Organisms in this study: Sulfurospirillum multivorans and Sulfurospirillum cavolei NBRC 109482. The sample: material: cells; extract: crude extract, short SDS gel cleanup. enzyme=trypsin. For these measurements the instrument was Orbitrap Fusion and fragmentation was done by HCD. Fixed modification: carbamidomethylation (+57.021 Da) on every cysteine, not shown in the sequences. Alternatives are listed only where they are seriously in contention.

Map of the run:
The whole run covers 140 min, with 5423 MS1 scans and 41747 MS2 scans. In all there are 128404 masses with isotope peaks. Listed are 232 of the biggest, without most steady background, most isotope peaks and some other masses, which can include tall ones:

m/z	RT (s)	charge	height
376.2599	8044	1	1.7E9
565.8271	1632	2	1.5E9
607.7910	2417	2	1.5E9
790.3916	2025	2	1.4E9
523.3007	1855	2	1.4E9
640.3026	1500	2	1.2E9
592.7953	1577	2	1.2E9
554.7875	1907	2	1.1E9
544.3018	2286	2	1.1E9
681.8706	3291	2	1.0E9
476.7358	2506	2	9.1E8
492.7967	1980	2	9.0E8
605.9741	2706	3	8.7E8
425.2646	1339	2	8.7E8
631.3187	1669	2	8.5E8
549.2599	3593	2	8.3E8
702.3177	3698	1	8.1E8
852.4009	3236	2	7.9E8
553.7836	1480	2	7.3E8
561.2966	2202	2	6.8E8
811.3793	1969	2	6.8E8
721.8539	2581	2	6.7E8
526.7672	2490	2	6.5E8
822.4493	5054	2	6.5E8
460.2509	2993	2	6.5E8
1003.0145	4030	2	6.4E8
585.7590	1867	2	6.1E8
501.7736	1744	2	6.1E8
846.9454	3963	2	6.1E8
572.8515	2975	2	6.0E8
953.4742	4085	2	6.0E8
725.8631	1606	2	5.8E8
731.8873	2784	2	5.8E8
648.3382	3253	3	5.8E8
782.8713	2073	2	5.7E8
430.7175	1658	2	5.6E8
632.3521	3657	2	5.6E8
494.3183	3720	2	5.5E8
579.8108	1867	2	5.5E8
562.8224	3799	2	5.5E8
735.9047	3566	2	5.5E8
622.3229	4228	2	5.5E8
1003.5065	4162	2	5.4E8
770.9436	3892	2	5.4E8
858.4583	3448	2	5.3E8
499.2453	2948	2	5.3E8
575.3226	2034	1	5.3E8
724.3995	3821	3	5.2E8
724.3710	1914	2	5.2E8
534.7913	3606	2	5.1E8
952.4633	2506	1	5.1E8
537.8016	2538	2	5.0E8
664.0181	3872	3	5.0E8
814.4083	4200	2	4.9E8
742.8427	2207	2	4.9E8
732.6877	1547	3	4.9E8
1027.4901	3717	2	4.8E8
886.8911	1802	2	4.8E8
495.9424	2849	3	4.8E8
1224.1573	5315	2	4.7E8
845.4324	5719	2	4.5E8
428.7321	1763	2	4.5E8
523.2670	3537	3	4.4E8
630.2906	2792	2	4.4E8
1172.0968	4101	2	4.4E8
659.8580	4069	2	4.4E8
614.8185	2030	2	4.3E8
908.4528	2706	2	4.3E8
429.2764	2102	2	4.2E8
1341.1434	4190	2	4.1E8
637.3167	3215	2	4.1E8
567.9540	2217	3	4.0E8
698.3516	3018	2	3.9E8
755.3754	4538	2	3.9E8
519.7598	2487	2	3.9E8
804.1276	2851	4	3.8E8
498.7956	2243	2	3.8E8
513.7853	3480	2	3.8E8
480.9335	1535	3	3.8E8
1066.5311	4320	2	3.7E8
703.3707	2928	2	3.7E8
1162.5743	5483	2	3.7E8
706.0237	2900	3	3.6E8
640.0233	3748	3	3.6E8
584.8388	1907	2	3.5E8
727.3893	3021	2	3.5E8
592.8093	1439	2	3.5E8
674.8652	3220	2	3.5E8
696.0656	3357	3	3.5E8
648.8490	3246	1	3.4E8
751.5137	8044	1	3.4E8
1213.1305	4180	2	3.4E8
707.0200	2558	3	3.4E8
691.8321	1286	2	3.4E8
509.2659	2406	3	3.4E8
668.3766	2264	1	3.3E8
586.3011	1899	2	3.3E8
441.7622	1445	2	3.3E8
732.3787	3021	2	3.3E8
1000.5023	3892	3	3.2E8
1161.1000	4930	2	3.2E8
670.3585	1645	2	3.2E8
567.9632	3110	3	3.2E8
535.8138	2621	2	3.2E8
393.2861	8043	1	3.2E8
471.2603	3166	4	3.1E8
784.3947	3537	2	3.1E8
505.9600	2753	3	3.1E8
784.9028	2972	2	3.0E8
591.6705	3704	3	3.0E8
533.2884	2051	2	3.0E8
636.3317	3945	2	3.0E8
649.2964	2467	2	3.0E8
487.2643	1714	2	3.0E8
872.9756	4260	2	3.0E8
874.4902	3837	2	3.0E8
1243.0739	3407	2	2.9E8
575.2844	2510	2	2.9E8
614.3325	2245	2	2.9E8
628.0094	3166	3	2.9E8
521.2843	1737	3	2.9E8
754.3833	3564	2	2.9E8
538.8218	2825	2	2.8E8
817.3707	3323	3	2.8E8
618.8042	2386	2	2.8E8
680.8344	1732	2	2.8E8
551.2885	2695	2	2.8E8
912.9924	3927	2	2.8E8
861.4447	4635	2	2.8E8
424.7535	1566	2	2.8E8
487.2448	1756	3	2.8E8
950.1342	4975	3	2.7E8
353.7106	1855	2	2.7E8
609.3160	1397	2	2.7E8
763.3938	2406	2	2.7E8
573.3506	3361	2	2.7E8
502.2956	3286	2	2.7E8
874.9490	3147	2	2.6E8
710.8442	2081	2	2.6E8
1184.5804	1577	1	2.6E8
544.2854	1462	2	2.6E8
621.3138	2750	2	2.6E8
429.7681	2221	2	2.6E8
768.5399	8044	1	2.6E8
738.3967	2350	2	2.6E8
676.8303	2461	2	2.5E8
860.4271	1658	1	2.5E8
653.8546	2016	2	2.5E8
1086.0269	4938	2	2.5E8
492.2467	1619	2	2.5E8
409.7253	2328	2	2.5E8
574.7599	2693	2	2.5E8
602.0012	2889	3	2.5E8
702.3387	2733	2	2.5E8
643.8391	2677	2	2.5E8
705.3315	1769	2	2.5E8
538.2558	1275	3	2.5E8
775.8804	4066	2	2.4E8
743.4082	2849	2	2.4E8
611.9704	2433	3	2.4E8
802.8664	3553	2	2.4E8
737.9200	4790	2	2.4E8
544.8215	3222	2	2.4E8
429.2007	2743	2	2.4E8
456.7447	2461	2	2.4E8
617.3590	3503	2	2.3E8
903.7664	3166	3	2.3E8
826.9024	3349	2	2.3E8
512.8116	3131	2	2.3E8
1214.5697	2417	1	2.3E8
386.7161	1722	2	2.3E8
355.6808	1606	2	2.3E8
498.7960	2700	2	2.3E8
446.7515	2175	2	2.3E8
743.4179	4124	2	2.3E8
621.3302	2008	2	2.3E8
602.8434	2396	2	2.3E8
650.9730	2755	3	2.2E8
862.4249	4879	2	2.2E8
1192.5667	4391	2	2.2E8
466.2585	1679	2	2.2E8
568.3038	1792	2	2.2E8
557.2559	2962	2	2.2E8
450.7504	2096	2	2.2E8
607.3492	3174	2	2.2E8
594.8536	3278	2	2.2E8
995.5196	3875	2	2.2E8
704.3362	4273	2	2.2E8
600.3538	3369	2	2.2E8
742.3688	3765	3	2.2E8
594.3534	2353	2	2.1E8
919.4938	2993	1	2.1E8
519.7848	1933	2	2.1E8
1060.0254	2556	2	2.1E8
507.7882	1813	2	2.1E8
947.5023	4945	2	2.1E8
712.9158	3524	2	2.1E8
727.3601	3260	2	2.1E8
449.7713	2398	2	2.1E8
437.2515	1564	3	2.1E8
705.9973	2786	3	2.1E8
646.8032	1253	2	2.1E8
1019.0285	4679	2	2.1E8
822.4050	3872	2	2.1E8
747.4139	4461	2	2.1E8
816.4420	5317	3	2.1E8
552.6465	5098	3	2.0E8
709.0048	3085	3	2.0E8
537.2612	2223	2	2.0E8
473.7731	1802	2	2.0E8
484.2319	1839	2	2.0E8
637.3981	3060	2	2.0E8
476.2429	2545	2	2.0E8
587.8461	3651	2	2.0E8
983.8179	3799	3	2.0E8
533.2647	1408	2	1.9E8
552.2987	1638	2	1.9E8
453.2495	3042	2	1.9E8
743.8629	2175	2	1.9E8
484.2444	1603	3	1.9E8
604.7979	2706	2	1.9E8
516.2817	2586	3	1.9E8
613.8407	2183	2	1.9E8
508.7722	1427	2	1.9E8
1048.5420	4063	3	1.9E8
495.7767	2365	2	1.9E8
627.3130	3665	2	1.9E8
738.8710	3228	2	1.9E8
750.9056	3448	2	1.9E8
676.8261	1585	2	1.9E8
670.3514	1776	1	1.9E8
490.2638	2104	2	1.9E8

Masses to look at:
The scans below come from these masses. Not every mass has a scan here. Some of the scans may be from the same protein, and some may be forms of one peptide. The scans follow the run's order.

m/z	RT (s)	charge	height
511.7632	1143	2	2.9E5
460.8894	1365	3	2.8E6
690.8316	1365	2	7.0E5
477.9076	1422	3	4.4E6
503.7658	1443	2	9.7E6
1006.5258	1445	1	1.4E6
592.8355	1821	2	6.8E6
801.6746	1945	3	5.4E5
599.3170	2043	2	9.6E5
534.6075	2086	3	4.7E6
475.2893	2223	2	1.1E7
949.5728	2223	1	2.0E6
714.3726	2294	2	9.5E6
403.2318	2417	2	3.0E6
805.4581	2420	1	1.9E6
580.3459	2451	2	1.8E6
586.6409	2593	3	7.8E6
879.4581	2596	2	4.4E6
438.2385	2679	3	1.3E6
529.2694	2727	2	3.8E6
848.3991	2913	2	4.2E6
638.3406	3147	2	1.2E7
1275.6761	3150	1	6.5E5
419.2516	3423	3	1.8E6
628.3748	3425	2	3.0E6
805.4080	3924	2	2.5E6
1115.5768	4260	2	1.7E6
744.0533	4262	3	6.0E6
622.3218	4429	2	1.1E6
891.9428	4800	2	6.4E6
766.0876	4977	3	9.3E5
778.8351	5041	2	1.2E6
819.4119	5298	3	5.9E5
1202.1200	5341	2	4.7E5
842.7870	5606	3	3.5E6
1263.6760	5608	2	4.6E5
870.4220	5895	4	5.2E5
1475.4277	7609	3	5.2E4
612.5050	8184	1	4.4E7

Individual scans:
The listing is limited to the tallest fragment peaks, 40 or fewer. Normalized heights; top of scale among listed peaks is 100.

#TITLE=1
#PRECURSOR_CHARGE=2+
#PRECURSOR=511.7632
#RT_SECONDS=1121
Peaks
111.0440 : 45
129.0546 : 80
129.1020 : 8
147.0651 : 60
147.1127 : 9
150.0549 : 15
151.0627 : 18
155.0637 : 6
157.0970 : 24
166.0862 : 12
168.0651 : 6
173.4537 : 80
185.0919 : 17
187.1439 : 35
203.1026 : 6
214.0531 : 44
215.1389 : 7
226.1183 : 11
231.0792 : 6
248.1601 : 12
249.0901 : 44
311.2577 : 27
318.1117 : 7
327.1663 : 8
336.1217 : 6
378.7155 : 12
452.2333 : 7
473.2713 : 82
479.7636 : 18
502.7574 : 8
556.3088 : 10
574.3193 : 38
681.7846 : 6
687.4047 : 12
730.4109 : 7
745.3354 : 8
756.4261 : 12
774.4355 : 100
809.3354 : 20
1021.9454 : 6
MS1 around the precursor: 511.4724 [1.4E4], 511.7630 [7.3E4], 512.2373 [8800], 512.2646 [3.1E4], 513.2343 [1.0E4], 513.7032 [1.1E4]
Annotated peaks: y1-H2O (129.10); y1 (147.11); b2-CH4SO (185.09); b2-H2O (231.08); y2 (248.16); b2 (249.09); b3-H2O (318.11); internal TPQ (327.17); b3 (336.12); y7-H2O++ (378.72); y8-H2O++ (452.23); y4 (473.27); prec-CH4SO++ (479.76); prec-H2O++ (502.76); y5-H2O (556.31); y5 (574.32); y6 (687.40); y7-H2O (756.43); y7 (774.44)
What it could be:
1) TM(ox)SITPQTK (prob. 99%)

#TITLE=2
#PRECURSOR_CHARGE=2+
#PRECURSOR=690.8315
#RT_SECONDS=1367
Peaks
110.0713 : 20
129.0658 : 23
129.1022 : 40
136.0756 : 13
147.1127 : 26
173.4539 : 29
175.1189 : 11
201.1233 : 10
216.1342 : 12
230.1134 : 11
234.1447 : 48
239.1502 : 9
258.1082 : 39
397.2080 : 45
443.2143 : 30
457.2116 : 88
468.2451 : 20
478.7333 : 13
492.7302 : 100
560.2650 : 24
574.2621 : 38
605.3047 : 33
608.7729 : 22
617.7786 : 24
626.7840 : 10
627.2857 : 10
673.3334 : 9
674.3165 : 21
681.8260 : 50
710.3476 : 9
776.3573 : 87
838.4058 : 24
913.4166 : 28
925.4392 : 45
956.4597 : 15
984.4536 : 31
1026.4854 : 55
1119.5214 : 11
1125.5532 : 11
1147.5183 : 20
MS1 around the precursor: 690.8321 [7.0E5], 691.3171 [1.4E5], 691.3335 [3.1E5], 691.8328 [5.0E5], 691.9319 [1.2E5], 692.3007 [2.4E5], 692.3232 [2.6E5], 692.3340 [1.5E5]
Annotated peaks: imm(H) (110.07); y1-H2O (129.10); imm(Y) (136.08); y1 (147.11); y2-H2O (216.13); y2 (234.14); b2-NH3 (239.15); y3 (397.21); b7++ (457.21); y4 (468.25); b8++ (492.73); b9++ (574.26); y5 (605.30); b10-H2O++ (608.77); b10++ (617.78); prec-H2O++ (681.83); b6 (776.36); b7 (913.42); a8 (956.46); b8 (984.45); a9 (1119.52); b9 (1147.52)
What it could be:
1) VREEFDHAYSK (prob. 99%)

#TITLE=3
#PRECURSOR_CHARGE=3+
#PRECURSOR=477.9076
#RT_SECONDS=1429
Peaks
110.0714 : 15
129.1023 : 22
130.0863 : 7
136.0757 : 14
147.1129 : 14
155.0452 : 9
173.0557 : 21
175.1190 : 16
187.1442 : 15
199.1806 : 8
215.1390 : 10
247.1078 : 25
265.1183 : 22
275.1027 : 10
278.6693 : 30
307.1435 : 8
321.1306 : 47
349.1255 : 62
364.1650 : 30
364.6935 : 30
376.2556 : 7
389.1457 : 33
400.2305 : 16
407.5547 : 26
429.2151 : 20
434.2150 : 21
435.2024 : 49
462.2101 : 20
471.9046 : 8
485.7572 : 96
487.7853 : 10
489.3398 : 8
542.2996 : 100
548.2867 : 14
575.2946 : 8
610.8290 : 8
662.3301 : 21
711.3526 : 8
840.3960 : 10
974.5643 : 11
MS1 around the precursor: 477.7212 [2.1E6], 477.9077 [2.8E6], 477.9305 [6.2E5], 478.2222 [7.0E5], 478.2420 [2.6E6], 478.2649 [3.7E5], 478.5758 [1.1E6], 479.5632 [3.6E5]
Annotated peaks: imm(H) (110.07); b2 (155.05); internal GD (173.06); y1 (175.12); y4++ (278.67); a4 (321.13); b4 (349.13); y6++ (364.69); y3 (400.23); y10+++ (407.55); y7++ (429.22); a5 (434.22); b5 (462.21); prec-H2O+++ (471.90); y8++ (485.76); y9++ (542.30); b6 (575.29); y10++ (610.83); y6-NH3 (711.35); y7-NH3 (840.40)
What it could be:
1) GN(-nh3)GHIIEGDRPQR (prob. 70%)

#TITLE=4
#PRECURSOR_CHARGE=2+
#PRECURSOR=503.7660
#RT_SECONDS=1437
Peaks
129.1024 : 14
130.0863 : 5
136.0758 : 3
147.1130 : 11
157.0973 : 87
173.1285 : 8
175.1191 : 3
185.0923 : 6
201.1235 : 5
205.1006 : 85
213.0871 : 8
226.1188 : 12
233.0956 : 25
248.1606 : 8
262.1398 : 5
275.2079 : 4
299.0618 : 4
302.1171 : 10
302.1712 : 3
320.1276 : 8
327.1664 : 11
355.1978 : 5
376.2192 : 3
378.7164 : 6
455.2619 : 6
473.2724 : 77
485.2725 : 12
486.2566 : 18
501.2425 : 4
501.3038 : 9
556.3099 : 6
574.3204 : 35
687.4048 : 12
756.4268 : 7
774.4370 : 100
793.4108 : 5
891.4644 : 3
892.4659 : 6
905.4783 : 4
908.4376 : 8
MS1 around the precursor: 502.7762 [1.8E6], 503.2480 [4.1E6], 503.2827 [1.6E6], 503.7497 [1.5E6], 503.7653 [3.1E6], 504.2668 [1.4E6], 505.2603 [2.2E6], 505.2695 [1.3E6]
Compared with scan 1, the neutral mass is about 15.99 Da lighter. Recurring here: that scan's y1, y2, y4, y5, y6 and y7. Moved by the same mass: that scan's b2 to 233.10, b3 to 320.13.
Annotated peaks: y1-H2O (129.10); y1-NH3 (130.09); y1 (147.11); internal SI-CO (173.13); internal SI (201.12); a2 (205.10); internal PQ (226.12); b2 (233.10); y2 (248.16); b3-H2O (302.12); internal SIT (302.17); b3 (320.13); internal TPQ (327.17); y3 (376.22); y7-H2O++ (378.72); y4-H2O (455.26); y4 (473.27); y5-H2O (556.31); y5 (574.32); y6 (687.40); y7-H2O (756.43); y7 (774.44); y8 (905.48)
What it could be:
1) TMSITPQTK (prob. 99%)

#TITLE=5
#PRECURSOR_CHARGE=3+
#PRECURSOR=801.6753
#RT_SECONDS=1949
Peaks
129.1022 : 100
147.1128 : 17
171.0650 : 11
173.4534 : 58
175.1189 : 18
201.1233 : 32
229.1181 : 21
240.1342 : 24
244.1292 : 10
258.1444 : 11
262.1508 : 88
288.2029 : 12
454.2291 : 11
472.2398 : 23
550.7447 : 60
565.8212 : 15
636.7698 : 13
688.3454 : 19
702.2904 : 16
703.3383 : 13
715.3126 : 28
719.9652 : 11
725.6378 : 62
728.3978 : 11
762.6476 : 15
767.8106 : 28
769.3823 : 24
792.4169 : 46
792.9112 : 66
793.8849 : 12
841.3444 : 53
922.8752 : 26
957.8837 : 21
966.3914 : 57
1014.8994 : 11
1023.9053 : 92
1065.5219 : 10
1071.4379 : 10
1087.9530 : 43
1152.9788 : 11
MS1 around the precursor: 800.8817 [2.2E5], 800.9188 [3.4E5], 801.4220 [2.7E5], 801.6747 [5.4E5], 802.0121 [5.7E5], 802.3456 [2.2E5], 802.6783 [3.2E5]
Annotated peaks: y1 (175.12); a2 (201.12); b2 (229.12); internal EK-H2O (240.13); internal KD (244.13); internal EK (258.14); y2 (262.15); b4-H2O (454.23); b4 (472.24); y9++ (550.74); y11++ (636.77); y12++ (702.29); y6 (715.31); y18+++ (725.64); y13++ (767.81); y14++ (841.34); y15++ (922.88); y16-NH3++ (957.88); y16++ (966.39); y17-H2O++ (1014.90); y17++ (1023.91); b18++ (1071.44); y18++ (1087.95)
What it could be:
1) VEKDSYFMMGDNRDHSNDSR (prob. 99%)

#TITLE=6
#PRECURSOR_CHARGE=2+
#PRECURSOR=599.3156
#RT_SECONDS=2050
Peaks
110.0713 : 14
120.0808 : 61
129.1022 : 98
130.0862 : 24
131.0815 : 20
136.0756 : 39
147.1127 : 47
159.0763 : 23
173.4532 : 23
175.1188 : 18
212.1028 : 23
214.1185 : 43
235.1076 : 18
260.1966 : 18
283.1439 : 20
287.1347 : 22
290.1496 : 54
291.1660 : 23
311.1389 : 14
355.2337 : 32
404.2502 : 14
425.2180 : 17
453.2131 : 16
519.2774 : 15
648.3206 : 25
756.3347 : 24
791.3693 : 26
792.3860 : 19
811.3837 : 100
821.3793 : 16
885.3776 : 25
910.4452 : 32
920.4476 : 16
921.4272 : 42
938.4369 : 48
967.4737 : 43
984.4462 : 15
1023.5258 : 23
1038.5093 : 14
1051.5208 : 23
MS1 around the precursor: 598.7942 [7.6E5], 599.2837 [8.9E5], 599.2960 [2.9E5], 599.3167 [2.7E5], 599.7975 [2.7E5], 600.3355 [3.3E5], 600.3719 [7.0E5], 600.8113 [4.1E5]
Annotated peaks: imm(F) (120.08); y1-H2O (129.10); y1-NH3 (130.09); imm(Y) (136.08); y1 (147.11); y2 (260.20); b4-NH3 (453.21); b7 (791.37); a8 (910.45); b8 (938.44); a9 (1023.53); b9 (1051.52)
What it could be:
1) SERPTYGFLK (prob. 90%)

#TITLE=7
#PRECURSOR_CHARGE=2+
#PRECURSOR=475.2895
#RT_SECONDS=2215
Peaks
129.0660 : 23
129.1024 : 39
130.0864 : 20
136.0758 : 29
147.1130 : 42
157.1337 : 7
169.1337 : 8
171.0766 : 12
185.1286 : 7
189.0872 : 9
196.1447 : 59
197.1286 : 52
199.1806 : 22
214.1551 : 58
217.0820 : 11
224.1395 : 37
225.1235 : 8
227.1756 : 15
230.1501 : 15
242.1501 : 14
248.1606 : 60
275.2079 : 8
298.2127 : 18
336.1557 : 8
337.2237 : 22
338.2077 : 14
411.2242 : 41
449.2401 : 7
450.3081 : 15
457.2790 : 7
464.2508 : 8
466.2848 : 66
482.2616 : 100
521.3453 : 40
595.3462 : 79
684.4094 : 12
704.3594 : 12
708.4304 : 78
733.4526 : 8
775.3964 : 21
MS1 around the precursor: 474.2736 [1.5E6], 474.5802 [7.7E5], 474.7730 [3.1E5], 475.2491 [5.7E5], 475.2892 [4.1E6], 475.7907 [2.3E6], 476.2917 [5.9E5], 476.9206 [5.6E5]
Annotated peaks: y1-H2O (129.10); y1-NH3 (130.09); imm(Y) (136.08); y1 (147.11); internal IA-CO (157.13); internal IA (185.13); internal II-CO (199.18); a2 (214.16); b2-H2O (224.14); b2-NH3 (225.12); internal II (227.18); y2-H2O (230.15); b2 (242.15); y2 (248.16); internal IIA (298.21); internal AYT (336.16); b3-H2O (337.22); b3-NH3 (338.21); y3 (411.22); internal IAYT (449.24); b4-H2O (450.31); y4-H2O (464.25); prec-H2O++ (466.28); y4 (482.26); b5-H2O (521.35); y5 (595.35); b6-H2O (684.41); y6 (708.43)
What it could be:
1) QIIIAYTK (prob. 99%)

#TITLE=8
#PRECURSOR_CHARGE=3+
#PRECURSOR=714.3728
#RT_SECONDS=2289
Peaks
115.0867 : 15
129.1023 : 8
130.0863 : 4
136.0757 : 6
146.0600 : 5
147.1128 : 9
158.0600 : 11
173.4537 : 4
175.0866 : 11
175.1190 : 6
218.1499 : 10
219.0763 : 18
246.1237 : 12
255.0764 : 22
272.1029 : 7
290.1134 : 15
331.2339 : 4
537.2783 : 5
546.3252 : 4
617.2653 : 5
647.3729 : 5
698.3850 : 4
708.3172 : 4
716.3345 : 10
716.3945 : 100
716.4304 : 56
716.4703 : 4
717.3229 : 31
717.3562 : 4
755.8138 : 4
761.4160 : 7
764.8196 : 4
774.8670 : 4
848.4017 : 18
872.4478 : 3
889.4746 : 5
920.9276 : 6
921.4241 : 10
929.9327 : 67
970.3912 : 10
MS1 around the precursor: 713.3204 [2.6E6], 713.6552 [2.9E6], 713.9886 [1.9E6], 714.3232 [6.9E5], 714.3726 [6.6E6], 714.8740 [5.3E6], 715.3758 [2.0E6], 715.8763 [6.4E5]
Annotated peaks: none made
What it could be: unknown

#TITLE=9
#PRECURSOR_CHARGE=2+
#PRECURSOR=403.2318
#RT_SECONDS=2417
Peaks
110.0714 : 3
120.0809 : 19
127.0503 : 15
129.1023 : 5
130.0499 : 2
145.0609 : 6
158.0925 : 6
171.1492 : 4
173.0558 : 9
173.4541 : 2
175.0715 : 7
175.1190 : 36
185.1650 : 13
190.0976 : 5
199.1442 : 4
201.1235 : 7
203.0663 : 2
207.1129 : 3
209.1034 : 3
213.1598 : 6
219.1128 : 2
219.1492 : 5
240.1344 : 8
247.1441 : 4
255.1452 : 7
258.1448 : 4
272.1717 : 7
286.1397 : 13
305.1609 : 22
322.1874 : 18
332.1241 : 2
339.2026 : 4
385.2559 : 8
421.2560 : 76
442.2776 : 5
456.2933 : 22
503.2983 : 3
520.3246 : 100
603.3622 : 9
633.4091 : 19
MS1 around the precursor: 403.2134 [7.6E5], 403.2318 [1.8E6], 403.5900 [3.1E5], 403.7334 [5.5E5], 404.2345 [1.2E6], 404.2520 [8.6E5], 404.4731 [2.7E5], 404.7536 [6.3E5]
Annotated peaks: imm(F) (120.08); a2 (145.06); y1-NH3 (158.09); internal VV-CO (171.15); b2 (173.06); y1 (175.12); internal IV-CO (185.17); internal VV (199.14); internal IV (213.16); internal VF-CO (219.15); internal VF (247.14); a3 (258.14); b3 (286.14); y2-NH3 (305.16); y2 (322.19); y3 (421.26); y4-NH3 (503.30); y4 (520.32); y5 (633.41)
What it could be:
1) GDIVVFR (prob. 99%)

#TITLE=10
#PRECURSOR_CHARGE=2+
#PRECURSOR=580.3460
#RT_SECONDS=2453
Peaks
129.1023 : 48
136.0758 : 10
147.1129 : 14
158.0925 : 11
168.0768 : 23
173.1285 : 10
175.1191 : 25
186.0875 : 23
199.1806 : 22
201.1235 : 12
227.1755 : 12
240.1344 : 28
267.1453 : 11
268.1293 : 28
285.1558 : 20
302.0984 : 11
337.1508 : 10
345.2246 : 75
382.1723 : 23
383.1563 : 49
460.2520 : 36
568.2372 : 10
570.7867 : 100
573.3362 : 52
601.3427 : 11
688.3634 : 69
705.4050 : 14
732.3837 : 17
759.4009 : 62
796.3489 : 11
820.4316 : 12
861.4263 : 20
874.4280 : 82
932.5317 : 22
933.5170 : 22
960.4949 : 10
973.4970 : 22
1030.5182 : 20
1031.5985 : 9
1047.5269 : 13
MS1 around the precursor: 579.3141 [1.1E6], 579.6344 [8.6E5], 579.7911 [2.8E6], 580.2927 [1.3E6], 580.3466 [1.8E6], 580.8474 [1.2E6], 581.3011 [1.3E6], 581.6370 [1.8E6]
Annotated peaks: none made
What it could be: no reliable match

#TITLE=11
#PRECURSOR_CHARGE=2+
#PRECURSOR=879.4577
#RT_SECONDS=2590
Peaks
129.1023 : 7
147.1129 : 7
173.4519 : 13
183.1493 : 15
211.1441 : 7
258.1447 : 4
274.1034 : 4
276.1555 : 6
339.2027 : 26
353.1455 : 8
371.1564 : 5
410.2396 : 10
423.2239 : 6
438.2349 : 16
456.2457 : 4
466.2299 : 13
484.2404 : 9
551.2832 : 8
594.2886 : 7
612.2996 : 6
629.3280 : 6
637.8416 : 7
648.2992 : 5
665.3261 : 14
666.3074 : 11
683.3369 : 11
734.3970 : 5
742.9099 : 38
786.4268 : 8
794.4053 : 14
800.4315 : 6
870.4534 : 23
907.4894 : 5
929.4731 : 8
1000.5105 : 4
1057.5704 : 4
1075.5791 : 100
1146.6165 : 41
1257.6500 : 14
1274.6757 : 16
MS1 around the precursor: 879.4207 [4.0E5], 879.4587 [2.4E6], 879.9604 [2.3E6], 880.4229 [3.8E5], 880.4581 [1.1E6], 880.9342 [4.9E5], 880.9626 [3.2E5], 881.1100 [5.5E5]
Annotated peaks: y1-H2O (129.10); y1 (147.11); internal PI-CO (183.15); internal PI (211.14); y2-H2O (258.14); b3 (274.10); y2 (276.16); internal PIQ (339.20); b4-H2O (353.15); b4 (371.16); internal PIQA (410.24); y3 (423.22); a5 (456.25); b5-H2O (466.23); b5 (484.24); y4 (551.28); b6-H2O (594.29); b6 (612.30); y11-NH3++ (629.33); y11++ (637.84); y5-H2O (648.30); b7-H2O (665.33); y5 (666.31); b7 (683.34); y13-NH3++ (734.40); y13++ (742.91); y14++ (786.43); y6 (794.41); prec-H2O++ (870.45); y7 (907.49); y9-H2O (1057.57); y9 (1075.58); y10 (1146.62); y11-NH3 (1257.65); y11 (1274.68)
What it could be:
1) EGSPIQAPAIKDQFEK (prob. 99%)

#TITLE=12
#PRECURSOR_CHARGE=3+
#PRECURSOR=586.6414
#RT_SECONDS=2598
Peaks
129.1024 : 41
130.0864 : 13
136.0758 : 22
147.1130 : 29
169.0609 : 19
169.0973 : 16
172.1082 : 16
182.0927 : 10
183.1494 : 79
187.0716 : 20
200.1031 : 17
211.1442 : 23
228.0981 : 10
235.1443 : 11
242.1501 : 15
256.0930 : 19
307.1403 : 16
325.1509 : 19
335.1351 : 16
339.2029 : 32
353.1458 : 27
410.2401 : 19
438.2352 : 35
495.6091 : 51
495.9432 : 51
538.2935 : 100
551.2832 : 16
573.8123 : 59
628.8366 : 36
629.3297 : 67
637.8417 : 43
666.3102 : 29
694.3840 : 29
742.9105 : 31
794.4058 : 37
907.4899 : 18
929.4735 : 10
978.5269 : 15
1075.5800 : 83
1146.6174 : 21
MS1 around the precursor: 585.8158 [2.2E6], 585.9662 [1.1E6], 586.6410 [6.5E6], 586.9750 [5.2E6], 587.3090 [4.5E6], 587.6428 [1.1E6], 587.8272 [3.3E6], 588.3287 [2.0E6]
The same neutral mass as scan 11, in a different charge state and at about the same time. The peaks in common include scan 11's y4, y5, y6, y7, y9, y10, y11++ and y13++.
Annotated peaks: y1-H2O (129.10); y1-NH3 (130.09); y1 (147.11); b2-H2O (169.06); internal AP (169.10); internal QA-CO (172.11); internal PI-CO (183.15); b2 (187.07); internal QA (200.10); internal PI (211.14); internal IQ (242.15); b3-H2O (256.09); internal PIQ (339.20); b4-H2O (353.15); internal PIQA (410.24); y13+++ (495.61); y13+++ M+1 (495.94); y9++ (538.29); y4 (551.28); y10++ (573.81); y11-H2O++ (628.84); y11-NH3++ (629.33); y11++ (637.84); y5 (666.31); y12++ (694.38); y13++ (742.91); y6 (794.41); y7 (907.49); y8 (978.53); y9 (1075.58); y10 (1146.62)
What it could be:
1) EGSPIQAPAIKDQFEK (prob. 99%)

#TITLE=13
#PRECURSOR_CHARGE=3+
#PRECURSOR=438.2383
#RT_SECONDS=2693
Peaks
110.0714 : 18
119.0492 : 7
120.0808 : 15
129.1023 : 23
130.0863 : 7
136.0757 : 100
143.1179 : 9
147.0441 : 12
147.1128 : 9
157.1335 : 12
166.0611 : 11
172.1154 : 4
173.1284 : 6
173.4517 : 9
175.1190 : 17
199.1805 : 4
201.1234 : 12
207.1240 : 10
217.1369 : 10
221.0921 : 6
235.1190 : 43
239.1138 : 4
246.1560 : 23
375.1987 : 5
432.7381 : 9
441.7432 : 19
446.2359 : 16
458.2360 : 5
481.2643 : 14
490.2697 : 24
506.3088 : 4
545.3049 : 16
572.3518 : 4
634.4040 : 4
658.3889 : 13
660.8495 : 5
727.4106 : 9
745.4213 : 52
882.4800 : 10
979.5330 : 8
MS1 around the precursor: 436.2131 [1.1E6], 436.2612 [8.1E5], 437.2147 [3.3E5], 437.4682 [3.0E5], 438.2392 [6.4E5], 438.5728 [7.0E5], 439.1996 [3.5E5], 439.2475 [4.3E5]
Annotated peaks: imm(H) (110.07); imm(Y) (136.08); internal SL-CO (173.13); y1 (175.12); internal SL (201.12); internal PH-CO (207.12); b2 (221.09); internal PH (235.12); y2 (246.16); y3 (375.20); y8-H2O++ (432.74); y8++ (441.74); y4 (446.24); y9-H2O++ (481.26); y9++ (490.27); y5 (545.30); y6 (658.39); y7-H2O (727.41); y7 (745.42); y8 (882.48); y9 (979.53)
What it could be:
1) YGIPHSLVAEAR (prob. 99%)

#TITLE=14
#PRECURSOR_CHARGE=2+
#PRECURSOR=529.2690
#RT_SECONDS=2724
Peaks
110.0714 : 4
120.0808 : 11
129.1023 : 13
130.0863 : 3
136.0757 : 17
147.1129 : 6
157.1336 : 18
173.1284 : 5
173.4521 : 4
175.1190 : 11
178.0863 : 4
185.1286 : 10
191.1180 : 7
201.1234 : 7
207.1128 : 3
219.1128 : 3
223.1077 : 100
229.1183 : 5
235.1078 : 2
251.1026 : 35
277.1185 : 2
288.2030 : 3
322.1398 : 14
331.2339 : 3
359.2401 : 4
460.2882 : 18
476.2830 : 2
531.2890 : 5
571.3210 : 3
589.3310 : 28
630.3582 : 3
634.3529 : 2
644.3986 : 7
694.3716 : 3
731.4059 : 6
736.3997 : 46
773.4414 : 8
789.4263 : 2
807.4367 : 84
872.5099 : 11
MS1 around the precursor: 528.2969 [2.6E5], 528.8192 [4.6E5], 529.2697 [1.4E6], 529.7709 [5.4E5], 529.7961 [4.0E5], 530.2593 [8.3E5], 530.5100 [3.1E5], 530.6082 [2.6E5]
Annotated peaks: imm(F) (120.08); imm(Y) (136.08); internal AL-CO (157.13); y1 (175.12); internal AL (185.13); internal AF-CO (191.12); internal YA-CO (207.11); internal AF (219.11); a2 (223.11); internal YA (235.11); b2 (251.10); internal FE (277.12); y2 (288.20); b3 (322.14); y3 (359.24); y4 (460.29); y5-H2O (571.32); y5 (589.33); y6 (736.40); y7-H2O (789.43); y7 (807.44)
What it could be:
1) SYAFETALR (prob. 99%)

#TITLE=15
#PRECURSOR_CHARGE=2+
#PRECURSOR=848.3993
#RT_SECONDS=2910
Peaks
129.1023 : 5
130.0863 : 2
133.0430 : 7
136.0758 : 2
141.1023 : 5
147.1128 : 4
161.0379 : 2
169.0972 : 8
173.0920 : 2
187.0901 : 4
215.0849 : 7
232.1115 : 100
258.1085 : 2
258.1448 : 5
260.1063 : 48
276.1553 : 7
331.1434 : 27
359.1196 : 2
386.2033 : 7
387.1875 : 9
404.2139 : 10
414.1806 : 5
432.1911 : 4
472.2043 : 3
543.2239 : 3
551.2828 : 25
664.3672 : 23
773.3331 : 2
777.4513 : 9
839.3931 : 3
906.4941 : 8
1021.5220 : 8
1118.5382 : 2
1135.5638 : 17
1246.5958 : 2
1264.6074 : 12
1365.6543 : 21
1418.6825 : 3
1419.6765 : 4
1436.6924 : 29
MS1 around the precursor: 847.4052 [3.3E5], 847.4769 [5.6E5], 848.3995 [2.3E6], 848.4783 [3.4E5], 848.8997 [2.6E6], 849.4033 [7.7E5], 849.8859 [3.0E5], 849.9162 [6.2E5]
Annotated peaks: y1-H2O (129.10); y1-NH3 (130.09); a1 (133.04); y1 (147.11); internal AT (173.09); a2 (232.11); internal QE (258.11); y2-H2O (258.14); b2 (260.11); y2 (276.16); b3 (331.14); internal END (359.12); y3-H2O (386.20); y3-NH3 (387.19); y3 (404.21); b4-H2O (414.18); b4 (432.19); internal NDEI (472.20); b5-H2O (543.22); y4 (551.28); y5 (664.37); y6 (777.45); prec-H2O++ (839.39); y7 (906.49); y8 (1021.52); y9-NH3 (1118.54); y9 (1135.56); y10-H2O (1246.60); y10 (1264.61); y11 (1365.65); y12-H2O (1418.68); y12-NH3 (1419.68); y12 (1436.69)
What it could be:
1) CVATENDEILFQEK (prob. 99%)

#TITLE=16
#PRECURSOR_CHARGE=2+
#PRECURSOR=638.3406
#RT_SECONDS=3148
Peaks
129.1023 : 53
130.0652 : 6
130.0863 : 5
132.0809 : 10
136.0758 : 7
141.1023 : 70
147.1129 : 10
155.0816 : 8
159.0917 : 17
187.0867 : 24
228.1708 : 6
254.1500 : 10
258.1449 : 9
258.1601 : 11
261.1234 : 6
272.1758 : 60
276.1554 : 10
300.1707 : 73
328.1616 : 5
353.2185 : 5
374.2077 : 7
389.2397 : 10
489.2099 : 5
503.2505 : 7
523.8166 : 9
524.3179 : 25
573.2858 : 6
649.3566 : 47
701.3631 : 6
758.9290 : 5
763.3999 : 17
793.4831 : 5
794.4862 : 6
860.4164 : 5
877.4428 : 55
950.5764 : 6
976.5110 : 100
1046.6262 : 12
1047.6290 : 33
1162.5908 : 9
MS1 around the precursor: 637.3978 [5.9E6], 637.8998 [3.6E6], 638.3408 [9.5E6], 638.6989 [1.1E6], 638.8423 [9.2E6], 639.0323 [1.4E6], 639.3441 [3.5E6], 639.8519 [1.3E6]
Annotated peaks: y1-H2O (129.10); y1-NH3 (130.09); imm(Y) (136.08); y1 (147.11); imm(W) (159.09); y2-H2O (258.14); internal PY (261.12); a2 (272.18); y2 (276.16); b2 (300.17); internal VNN (328.16); internal PYI (374.21); y3 (389.24); internal NNPY (489.21); internal PYIE (503.25); y9-NH3++ (573.29); y5 (649.36); y6 (763.40); y7-NH3 (860.42); y7 (877.44); y8 (976.51); y9 (1162.59)
What it could be:
1) LWVNNPYIEK (prob. 99%)

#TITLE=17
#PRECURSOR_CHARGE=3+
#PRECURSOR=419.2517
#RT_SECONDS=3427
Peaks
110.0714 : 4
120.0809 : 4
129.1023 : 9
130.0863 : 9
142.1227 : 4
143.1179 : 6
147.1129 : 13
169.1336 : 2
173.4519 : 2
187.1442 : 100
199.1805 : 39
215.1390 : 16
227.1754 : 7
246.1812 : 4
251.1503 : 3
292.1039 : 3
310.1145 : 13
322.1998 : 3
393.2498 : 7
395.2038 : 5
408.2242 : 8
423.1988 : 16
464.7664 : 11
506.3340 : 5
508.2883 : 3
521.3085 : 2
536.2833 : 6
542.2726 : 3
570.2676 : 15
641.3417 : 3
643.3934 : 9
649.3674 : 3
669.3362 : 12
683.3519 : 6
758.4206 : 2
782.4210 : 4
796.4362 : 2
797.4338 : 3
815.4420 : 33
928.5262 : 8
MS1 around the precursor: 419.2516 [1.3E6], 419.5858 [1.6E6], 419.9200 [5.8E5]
Annotated peaks: imm(H) (110.07); imm(F) (120.08); y1-H2O (129.10); y1-NH3 (130.09); y1 (147.11); a2 (187.14); internal LL-CO (199.18); b2 (215.14); internal LL (227.18); y2 (246.18); internal HL (251.15); internal GDH (310.11); y5++ (322.20); y3 (393.25); y7++ (408.22); internal IGDH (423.20); y8++ (464.77); y4 (506.33); y9++ (521.31); y5 (643.39); y6 (758.42); y7-H2O (797.43); y7 (815.44); y8 (928.53)
What it could be:
1) TLLIGDHLFVK (prob. 99%)

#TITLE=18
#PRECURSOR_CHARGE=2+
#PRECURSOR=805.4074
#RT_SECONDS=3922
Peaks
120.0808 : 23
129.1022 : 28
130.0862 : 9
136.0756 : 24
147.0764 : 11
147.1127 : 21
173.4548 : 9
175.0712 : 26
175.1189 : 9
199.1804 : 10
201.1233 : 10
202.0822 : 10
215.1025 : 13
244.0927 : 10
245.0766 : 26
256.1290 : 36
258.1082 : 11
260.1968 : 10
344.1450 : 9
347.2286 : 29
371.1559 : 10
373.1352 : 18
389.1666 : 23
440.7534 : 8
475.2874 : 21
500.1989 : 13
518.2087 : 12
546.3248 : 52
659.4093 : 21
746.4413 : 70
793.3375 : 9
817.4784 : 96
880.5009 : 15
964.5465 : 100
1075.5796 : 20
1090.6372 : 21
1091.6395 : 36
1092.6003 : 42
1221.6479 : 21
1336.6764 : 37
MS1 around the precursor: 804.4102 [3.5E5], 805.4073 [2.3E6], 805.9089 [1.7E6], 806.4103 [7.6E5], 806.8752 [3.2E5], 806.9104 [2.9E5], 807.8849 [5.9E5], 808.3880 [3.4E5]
Annotated peaks: imm(F) (120.08); y1-H2O (129.10); y1-NH3 (130.09); a2 (147.08); y1 (147.11); b2 (175.07); internal SI (201.12); internal VD (215.10); internal DE (245.08); b3-H2O (256.13); internal EQ (258.11); y2 (260.20); internal VDE (344.15); y3 (347.23); b4-H2O (371.16); internal DEQ (373.14); b4 (389.17); y4 (475.29); b5-H2O (500.20); b5 (518.21); y5 (546.32); y6 (659.41); y7 (746.44); b7 (793.34); y8 (817.48); y9 (964.55); y10-NH3 (1075.58); y10 (1092.60); y11 (1221.65); y12 (1336.68)
What it could be:
1) SSVDEQFASIAQSLK (prob. 99%)

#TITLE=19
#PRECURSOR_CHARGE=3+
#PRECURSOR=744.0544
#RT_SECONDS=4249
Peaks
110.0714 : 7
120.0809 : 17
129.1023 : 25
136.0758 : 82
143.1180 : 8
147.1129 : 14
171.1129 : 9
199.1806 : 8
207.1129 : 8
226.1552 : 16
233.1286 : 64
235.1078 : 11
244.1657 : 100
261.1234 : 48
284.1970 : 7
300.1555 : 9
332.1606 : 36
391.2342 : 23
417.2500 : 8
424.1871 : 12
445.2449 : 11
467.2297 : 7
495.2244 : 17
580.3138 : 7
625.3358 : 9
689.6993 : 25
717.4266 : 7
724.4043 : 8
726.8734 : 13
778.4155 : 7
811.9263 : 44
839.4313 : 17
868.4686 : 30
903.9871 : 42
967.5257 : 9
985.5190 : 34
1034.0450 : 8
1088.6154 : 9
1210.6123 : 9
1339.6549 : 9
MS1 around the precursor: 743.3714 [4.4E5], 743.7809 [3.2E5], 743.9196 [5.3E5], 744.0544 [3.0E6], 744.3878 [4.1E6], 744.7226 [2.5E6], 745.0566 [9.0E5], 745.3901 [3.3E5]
Annotated peaks: imm(F) (120.08); y1-H2O (129.10); imm(Y) (136.08); internal IG-CO (143.12); y1 (147.11); internal IG (171.11); internal YA-CO (207.11); y2-H2O (226.16); a2 (233.13); internal YA (235.11); y2 (244.17); b2 (261.12); internal IGL (284.20); internal PYA (332.16); y3 (391.23); b3 (424.19); internal PYAI (445.24); a4 (467.23); b4 (495.22); y5 (625.34); y18+++ (689.70); y6 (724.40); y12++ (726.87); b7 (778.42); y14++ (811.93); y7 (839.43); y15++ (868.47); y16++ (903.99); y8 (967.53); y17++ (985.52); y18++ (1034.05); y10 (1210.61); y11 (1339.65)
What it could be:
1) YPYAIGLLENEKDVAYFPK (prob. 99%)

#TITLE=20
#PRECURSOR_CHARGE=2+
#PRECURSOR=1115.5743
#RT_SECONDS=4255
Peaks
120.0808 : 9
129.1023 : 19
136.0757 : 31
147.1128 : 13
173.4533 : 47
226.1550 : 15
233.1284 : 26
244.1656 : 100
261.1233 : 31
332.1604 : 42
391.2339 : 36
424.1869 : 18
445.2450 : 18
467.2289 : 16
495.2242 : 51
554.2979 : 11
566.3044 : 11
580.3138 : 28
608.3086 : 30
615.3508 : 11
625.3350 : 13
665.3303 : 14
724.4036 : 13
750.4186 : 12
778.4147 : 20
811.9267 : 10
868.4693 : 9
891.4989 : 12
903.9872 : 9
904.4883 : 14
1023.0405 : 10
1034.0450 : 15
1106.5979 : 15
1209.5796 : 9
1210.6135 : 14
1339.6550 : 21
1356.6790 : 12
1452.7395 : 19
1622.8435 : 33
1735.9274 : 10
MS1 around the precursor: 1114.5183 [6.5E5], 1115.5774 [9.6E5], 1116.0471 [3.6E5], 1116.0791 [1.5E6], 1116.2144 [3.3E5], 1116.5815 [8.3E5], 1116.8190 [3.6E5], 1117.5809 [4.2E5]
The same neutral mass as scan 19, in a different charge state and at about the same time. Shared peaks include scan 19's y5, y6, y10, y11, y14++, y15++, y16++ and y18++.
Annotated peaks: imm(F) (120.08); y1-H2O (129.10); imm(Y) (136.08); y1 (147.11); y2-H2O (226.16); a2 (233.13); y2 (244.17); b2 (261.12); internal PYA (332.16); y3 (391.23); b3 (424.19); internal PYAI (445.25); a4 (467.23); b4 (495.22); y4 (554.30); a5 (580.31); b5 (608.31); internal PYAIGL (615.35); y5 (625.34); b6 (665.33); y6 (724.40); a7 (750.42); b7 (778.41); y14++ (811.93); y15++ (868.47); b8 (891.50); y16++ (903.99); y16++ M+1 (904.49); y18++ (1034.05); y10 (1210.61); y11 (1339.66); y12 (1452.74); y14 (1622.84); y15 (1735.93)
What it could be:
1) YPYAIGLLENEKDVAYFPK (prob. 99%)

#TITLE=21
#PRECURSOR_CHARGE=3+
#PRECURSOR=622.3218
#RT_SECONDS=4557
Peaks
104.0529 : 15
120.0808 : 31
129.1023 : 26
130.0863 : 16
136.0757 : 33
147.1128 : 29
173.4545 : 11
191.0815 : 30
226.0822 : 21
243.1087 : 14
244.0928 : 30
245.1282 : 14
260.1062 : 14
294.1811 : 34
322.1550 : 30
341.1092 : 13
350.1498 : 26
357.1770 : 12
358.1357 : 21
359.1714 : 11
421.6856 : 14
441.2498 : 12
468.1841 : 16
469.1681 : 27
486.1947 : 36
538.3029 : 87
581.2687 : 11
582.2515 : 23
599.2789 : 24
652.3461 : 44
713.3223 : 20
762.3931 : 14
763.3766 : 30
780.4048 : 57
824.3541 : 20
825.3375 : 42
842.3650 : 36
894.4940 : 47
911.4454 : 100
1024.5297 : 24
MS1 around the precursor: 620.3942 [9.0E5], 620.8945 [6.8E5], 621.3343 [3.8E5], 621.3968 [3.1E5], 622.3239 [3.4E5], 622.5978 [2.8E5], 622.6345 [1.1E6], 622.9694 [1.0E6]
Annotated peaks: none made
What it could be: no reliable match
Seems to contain ions of: QNDQLNELMQNPFFK (3+), giving y1 (147.11); b2 (243.11); y2 (294.18); b3 (358.14); y3 (441.25); b4 (486.19); y4 (538.30); b5 (599.28); y5 (652.35); b6 (713.32); y6 (780.40); b7 (842.37); y7 (911.45); y8 (1024.53)

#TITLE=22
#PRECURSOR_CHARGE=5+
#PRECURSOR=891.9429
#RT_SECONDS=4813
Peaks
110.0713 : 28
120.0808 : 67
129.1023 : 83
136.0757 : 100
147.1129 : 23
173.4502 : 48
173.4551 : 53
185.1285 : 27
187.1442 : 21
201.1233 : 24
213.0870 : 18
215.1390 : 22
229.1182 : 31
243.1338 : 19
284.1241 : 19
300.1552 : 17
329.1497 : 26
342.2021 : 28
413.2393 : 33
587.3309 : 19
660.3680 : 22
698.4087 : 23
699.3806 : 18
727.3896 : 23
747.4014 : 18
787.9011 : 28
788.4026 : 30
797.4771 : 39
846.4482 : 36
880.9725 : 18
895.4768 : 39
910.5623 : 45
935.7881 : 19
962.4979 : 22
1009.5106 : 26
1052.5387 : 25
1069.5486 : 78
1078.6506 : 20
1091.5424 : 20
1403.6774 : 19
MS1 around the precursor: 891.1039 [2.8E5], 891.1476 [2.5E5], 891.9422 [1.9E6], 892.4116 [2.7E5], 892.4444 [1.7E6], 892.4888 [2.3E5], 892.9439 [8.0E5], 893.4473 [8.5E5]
Annotated peaks: none made
What it could be: unknown

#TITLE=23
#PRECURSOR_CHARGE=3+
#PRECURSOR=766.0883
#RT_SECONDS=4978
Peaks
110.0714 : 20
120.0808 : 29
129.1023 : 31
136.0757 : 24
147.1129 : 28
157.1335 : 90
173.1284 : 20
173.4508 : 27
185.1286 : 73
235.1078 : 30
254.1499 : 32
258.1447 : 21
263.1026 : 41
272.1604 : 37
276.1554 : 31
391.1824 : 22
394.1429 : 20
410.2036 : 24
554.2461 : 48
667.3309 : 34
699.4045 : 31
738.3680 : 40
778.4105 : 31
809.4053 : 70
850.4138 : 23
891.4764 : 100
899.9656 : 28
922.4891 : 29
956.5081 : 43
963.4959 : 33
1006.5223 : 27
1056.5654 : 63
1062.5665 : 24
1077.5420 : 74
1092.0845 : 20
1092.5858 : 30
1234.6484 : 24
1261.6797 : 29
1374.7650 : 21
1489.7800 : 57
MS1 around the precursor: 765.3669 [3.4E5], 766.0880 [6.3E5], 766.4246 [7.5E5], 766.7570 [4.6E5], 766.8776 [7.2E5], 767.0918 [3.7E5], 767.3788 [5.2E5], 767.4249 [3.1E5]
Annotated peaks: imm(H) (110.07); y1-H2O (129.10); imm(Y) (136.08); y1 (147.11); a2 (157.13); b2 (185.13); b3-H2O (254.15); y2-H2O (258.14); b3 (272.16); y2 (276.16); y3 (391.18); y4 (554.25); y5 (667.33); y6 (738.37); y7 (809.41); y16++ (899.97); y8 (922.49); y17++ (956.51); y19++ (1056.57); y20++ (1092.08); y20++ M+1 (1092.59); b12 (1261.68); b13 (1374.77); y13 (1489.78)
What it could be:
1) LASLLATHPEVELLAAIYDEK (prob. 99%)

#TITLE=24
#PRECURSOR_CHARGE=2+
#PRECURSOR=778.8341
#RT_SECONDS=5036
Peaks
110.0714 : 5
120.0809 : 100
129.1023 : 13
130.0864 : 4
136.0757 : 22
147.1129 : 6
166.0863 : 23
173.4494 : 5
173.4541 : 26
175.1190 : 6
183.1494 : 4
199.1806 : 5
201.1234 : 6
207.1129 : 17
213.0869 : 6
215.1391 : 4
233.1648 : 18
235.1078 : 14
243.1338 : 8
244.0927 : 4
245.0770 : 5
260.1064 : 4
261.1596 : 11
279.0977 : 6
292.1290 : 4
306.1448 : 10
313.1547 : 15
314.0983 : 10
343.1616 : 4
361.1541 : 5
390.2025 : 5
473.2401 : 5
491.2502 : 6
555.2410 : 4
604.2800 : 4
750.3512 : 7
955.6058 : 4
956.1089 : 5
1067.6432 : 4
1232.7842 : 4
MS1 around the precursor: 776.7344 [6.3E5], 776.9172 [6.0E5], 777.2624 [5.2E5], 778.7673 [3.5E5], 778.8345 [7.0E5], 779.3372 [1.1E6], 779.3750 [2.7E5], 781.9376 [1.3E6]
Annotated peaks: imm(F) (120.08); imm(Y) (136.08); y1 (166.09); internal SF-CO (207.11); internal IE-CO (215.14); a2 (233.16); internal SF (235.11); internal IE (243.13); internal DE (245.08); internal MQ (260.11); b2 (261.16); internal YD (279.10); internal QY (292.13); y2 (313.15); internal TMQ (361.15); b3 (390.20); b4-H2O (473.24); b4 (491.25); b5-H2O (604.28); b6 (750.35)
What it could be:
1) FIETMQYDESFF (prob. 99%)

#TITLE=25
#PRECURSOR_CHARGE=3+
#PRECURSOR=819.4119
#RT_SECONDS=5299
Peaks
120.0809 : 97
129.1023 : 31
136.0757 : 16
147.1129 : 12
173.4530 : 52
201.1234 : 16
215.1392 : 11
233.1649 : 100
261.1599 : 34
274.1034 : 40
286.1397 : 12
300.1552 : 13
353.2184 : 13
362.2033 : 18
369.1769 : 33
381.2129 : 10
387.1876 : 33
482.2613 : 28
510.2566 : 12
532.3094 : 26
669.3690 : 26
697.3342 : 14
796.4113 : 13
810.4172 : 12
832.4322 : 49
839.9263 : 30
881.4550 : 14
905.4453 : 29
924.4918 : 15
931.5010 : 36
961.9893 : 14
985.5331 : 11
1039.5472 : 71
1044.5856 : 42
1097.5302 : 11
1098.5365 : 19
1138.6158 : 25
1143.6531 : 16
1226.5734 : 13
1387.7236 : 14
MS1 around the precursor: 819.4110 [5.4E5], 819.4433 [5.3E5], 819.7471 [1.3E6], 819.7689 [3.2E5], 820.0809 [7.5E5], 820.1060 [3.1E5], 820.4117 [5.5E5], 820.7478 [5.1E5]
Annotated peaks: imm(F) (120.08); y1-H2O (129.10); imm(Y) (136.08); y1 (147.11); internal LS (201.12); a2 (233.16); b2 (261.16); internal SDA (274.10); internal DAL (300.16); y4 (362.20); internal LSDA (387.19); y6 (532.31); y7 (669.37); y15++ (796.41); y8 (832.43); y16++ (839.93); y17++ (905.45); y9 (931.50); y18++ (961.99); y10 (1044.59); y21++ (1098.54); y11 (1143.65); y13 (1387.72)
What it could be:
1) FLSDALMSGFDEVLVYHGIGTGK (prob. 99%)

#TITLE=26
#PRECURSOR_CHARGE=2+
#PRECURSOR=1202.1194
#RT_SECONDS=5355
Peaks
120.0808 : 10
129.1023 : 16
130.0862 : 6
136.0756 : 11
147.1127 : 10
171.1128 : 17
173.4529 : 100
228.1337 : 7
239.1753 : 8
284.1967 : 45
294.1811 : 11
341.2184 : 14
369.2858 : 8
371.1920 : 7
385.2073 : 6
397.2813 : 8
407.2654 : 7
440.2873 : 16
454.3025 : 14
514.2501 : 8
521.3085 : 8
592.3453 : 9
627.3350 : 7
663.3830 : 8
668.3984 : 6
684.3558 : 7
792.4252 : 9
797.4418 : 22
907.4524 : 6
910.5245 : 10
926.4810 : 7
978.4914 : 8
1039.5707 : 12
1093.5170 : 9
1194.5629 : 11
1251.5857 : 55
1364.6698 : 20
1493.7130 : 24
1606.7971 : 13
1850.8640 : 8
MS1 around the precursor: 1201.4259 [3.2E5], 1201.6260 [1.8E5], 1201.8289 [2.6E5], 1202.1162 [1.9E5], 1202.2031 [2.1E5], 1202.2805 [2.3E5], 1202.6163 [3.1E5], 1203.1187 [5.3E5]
Annotated peaks: imm(F) (120.08); y1-H2O (129.10); y1-NH3 (130.09); y1 (147.11); b2 (171.11); internal NL (228.13); b3 (284.20); y2 (294.18); a4 (369.29); internal IGVD (385.21); b4 (397.28); y3 (407.27); b5 (454.30); y4 (521.31); y5 (592.35); y6 (663.38); b7 (668.40); y7 (792.43); b8 (797.44); y8 (907.45); b9 (910.52); y9 (978.49); b10 (1039.57); y10 (1093.52); y11 (1194.56); y12 (1251.59); y13 (1364.67); y14 (1493.71); y15 (1606.80); y17 (1850.86)
What it could be:
1) VALIGVDEIELGTDADEAANLFK (prob. 99%)

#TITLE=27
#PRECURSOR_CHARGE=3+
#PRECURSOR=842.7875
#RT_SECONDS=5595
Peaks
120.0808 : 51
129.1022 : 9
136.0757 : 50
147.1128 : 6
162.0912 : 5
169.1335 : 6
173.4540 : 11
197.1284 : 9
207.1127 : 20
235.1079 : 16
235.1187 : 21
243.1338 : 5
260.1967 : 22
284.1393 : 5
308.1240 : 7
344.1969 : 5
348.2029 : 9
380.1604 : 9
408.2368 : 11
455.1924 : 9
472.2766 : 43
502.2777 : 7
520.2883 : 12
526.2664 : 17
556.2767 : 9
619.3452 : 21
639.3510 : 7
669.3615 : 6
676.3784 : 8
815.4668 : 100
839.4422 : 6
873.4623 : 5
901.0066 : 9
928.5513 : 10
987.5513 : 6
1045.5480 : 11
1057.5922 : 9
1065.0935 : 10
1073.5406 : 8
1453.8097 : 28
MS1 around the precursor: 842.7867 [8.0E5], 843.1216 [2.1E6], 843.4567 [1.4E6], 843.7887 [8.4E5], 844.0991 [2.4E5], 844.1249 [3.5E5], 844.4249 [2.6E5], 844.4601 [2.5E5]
Annotated peaks: imm(F) (120.08); y1-H2O (129.10); imm(Y) (136.08); y1 (147.11); internal PV-CO (169.13); internal PV (197.13); a2 (207.11); b2 (235.11); internal PH (235.12); internal LE (243.13); y2 (260.20); internal PW (284.14); internal SYG (308.12); internal PVF (344.20); internal PHL (348.20); b3-H2O (380.16); y7++ (408.24); b4 (455.19); y4 (472.28); internal PWLE (526.27); internal PVFPD (556.28); y5 (619.35); internal PWLEI (639.35); internal PVFPDL (669.36); y7 (815.47); y15++ (901.01); y8 (928.55); a10 (1045.55); y9 (1057.59); y19++ (1065.09); b10 (1073.54); y12 (1453.81)
What it could be:
1) FSYGVATPHLPWLEIPVFPDLK (prob. 99%)

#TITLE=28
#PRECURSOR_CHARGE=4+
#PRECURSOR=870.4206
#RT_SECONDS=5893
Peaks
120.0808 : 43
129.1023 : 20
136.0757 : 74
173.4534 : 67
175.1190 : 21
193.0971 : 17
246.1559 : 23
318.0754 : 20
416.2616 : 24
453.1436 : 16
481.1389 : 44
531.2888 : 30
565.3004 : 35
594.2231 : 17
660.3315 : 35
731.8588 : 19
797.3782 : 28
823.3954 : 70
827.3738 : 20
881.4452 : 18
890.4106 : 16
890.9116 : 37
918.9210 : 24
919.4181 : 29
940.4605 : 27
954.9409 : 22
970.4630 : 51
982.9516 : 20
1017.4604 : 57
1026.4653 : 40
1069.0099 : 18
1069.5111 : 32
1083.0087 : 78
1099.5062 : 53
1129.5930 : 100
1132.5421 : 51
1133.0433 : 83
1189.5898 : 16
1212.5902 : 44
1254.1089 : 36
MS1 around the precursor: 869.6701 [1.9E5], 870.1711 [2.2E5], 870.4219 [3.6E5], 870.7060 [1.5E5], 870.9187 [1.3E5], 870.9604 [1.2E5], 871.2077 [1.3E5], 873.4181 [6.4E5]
Annotated peaks: none made
What it could be: unknown

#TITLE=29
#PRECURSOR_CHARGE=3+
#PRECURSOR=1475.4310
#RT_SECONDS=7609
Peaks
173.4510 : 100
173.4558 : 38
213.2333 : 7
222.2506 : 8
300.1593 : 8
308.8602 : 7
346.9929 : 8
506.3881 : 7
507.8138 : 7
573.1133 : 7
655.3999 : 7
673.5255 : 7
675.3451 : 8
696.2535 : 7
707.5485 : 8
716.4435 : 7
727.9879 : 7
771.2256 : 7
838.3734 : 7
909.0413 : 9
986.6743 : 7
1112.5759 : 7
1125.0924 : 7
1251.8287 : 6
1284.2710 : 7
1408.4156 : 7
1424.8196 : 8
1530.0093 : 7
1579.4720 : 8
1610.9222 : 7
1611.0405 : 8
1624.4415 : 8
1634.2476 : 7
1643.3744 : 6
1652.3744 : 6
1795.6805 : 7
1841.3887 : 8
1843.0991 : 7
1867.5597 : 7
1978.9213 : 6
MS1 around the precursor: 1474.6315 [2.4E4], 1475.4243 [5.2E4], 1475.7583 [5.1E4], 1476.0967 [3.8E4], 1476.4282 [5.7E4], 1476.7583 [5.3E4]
Annotated peaks: none made
What it could be: not identified

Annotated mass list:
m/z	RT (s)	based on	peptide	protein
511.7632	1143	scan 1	TM(ox)SITPQTK	Periplasmic protein (A0AA86DZD8)
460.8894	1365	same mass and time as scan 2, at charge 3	VREEFDHAYSK	mutS2
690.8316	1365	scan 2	VREEFDHAYSK	mutS2
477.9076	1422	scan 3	GN(-nh3)GHIIEGDRPQR (uncertain)	lepB, if the peptide is right
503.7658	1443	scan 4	TMSITPQTK	Periplasmic protein (A0AA86DZD8)
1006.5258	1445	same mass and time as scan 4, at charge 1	TMSITPQTK	Periplasmic protein (A0AA86DZD8)
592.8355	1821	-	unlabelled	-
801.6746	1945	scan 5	VEKDSYFMMGDNRDHSNDSR	lepB
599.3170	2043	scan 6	SERPTYGFLK	mutS2
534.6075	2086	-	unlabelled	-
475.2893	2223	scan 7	QIIIAYTK	Periplasmic protein (A0AA86DZD8)
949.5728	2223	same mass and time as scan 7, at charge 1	QIIIAYTK	Periplasmic protein (A0AA86DZD8)
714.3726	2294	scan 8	unlabelled	-
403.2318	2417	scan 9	GDIVVFR	lepB
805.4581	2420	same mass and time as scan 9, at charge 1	GDIVVFR	lepB
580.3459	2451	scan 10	unlabelled	-
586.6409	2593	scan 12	EGSPIQAPAIKDQFEK	Periplasmic protein (A0AA86DZD8)
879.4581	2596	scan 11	EGSPIQAPAIKDQFEK	Periplasmic protein (A0AA86DZD8)
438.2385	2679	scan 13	YGIPHSLVAEAR	mutS2
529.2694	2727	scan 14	SYAFETALR	mutS2
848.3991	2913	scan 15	CVATENDEILFQEK	lepB
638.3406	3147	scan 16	LWVNNPYIEK	lepB
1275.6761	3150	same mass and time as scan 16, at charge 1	LWVNNPYIEK	lepB
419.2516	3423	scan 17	TLLIGDHLFVK	lepB
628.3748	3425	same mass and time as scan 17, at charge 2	TLLIGDHLFVK	lepB
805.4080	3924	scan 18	SSVDEQFASIAQSLK	mutS2
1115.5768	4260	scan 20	YPYAIGLLENEKDVAYFPK	Periplasmic protein (A0AA86DZD8)
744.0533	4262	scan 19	YPYAIGLLENEKDVAYFPK	Periplasmic protein (A0AA86DZD8)
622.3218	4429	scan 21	unlabelled	-
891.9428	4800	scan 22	unlabelled	-
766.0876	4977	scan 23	LASLLATHPEVELLAAIYDEK	mutS2
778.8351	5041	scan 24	FIETMQYDESFF	lepB
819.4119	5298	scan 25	FLSDALMSGFDEVLVYHGIGTGK	mutS2
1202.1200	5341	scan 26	VALIGVDEIELGTDADEAANLFK	mutS2
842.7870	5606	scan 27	FSYGVATPHLPWLEIPVFPDLK	lepB
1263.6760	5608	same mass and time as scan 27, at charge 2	FSYGVATPHLPWLEIPVFPDLK	lepB
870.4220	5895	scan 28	unlabelled	-
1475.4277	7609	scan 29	unlabelled	-
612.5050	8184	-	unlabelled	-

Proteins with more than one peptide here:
- Scans 1, 4, 7, 11, 12, 19 and 20: 4 peptides of Periplasmic protein (SMUL_3039, A0AA86DZD8). These scans cover residues 23-55 and 102-120 of its 144 residues.
- Scans 2, 6, 13, 14, 18, 23, 25 and 26: 8 peptides of Endonuclease MutS2 (mutS2, A0AA86DXD6). These scans cover residues 126-140, 381-403, 425-455, 461-481, 533-543 and 676-698 of its 733 residues.
- Scans 5, 9, 15, 16, 17, 24 and 27: 7 peptides of Signal peptidase I (lepB, A0AA86AMT3). These scans cover residues 43-53, 55-76, 90-96, 109-122, 151-160, 210-229 and 264-275 of its 275 residues. Scan 3 may belong here too.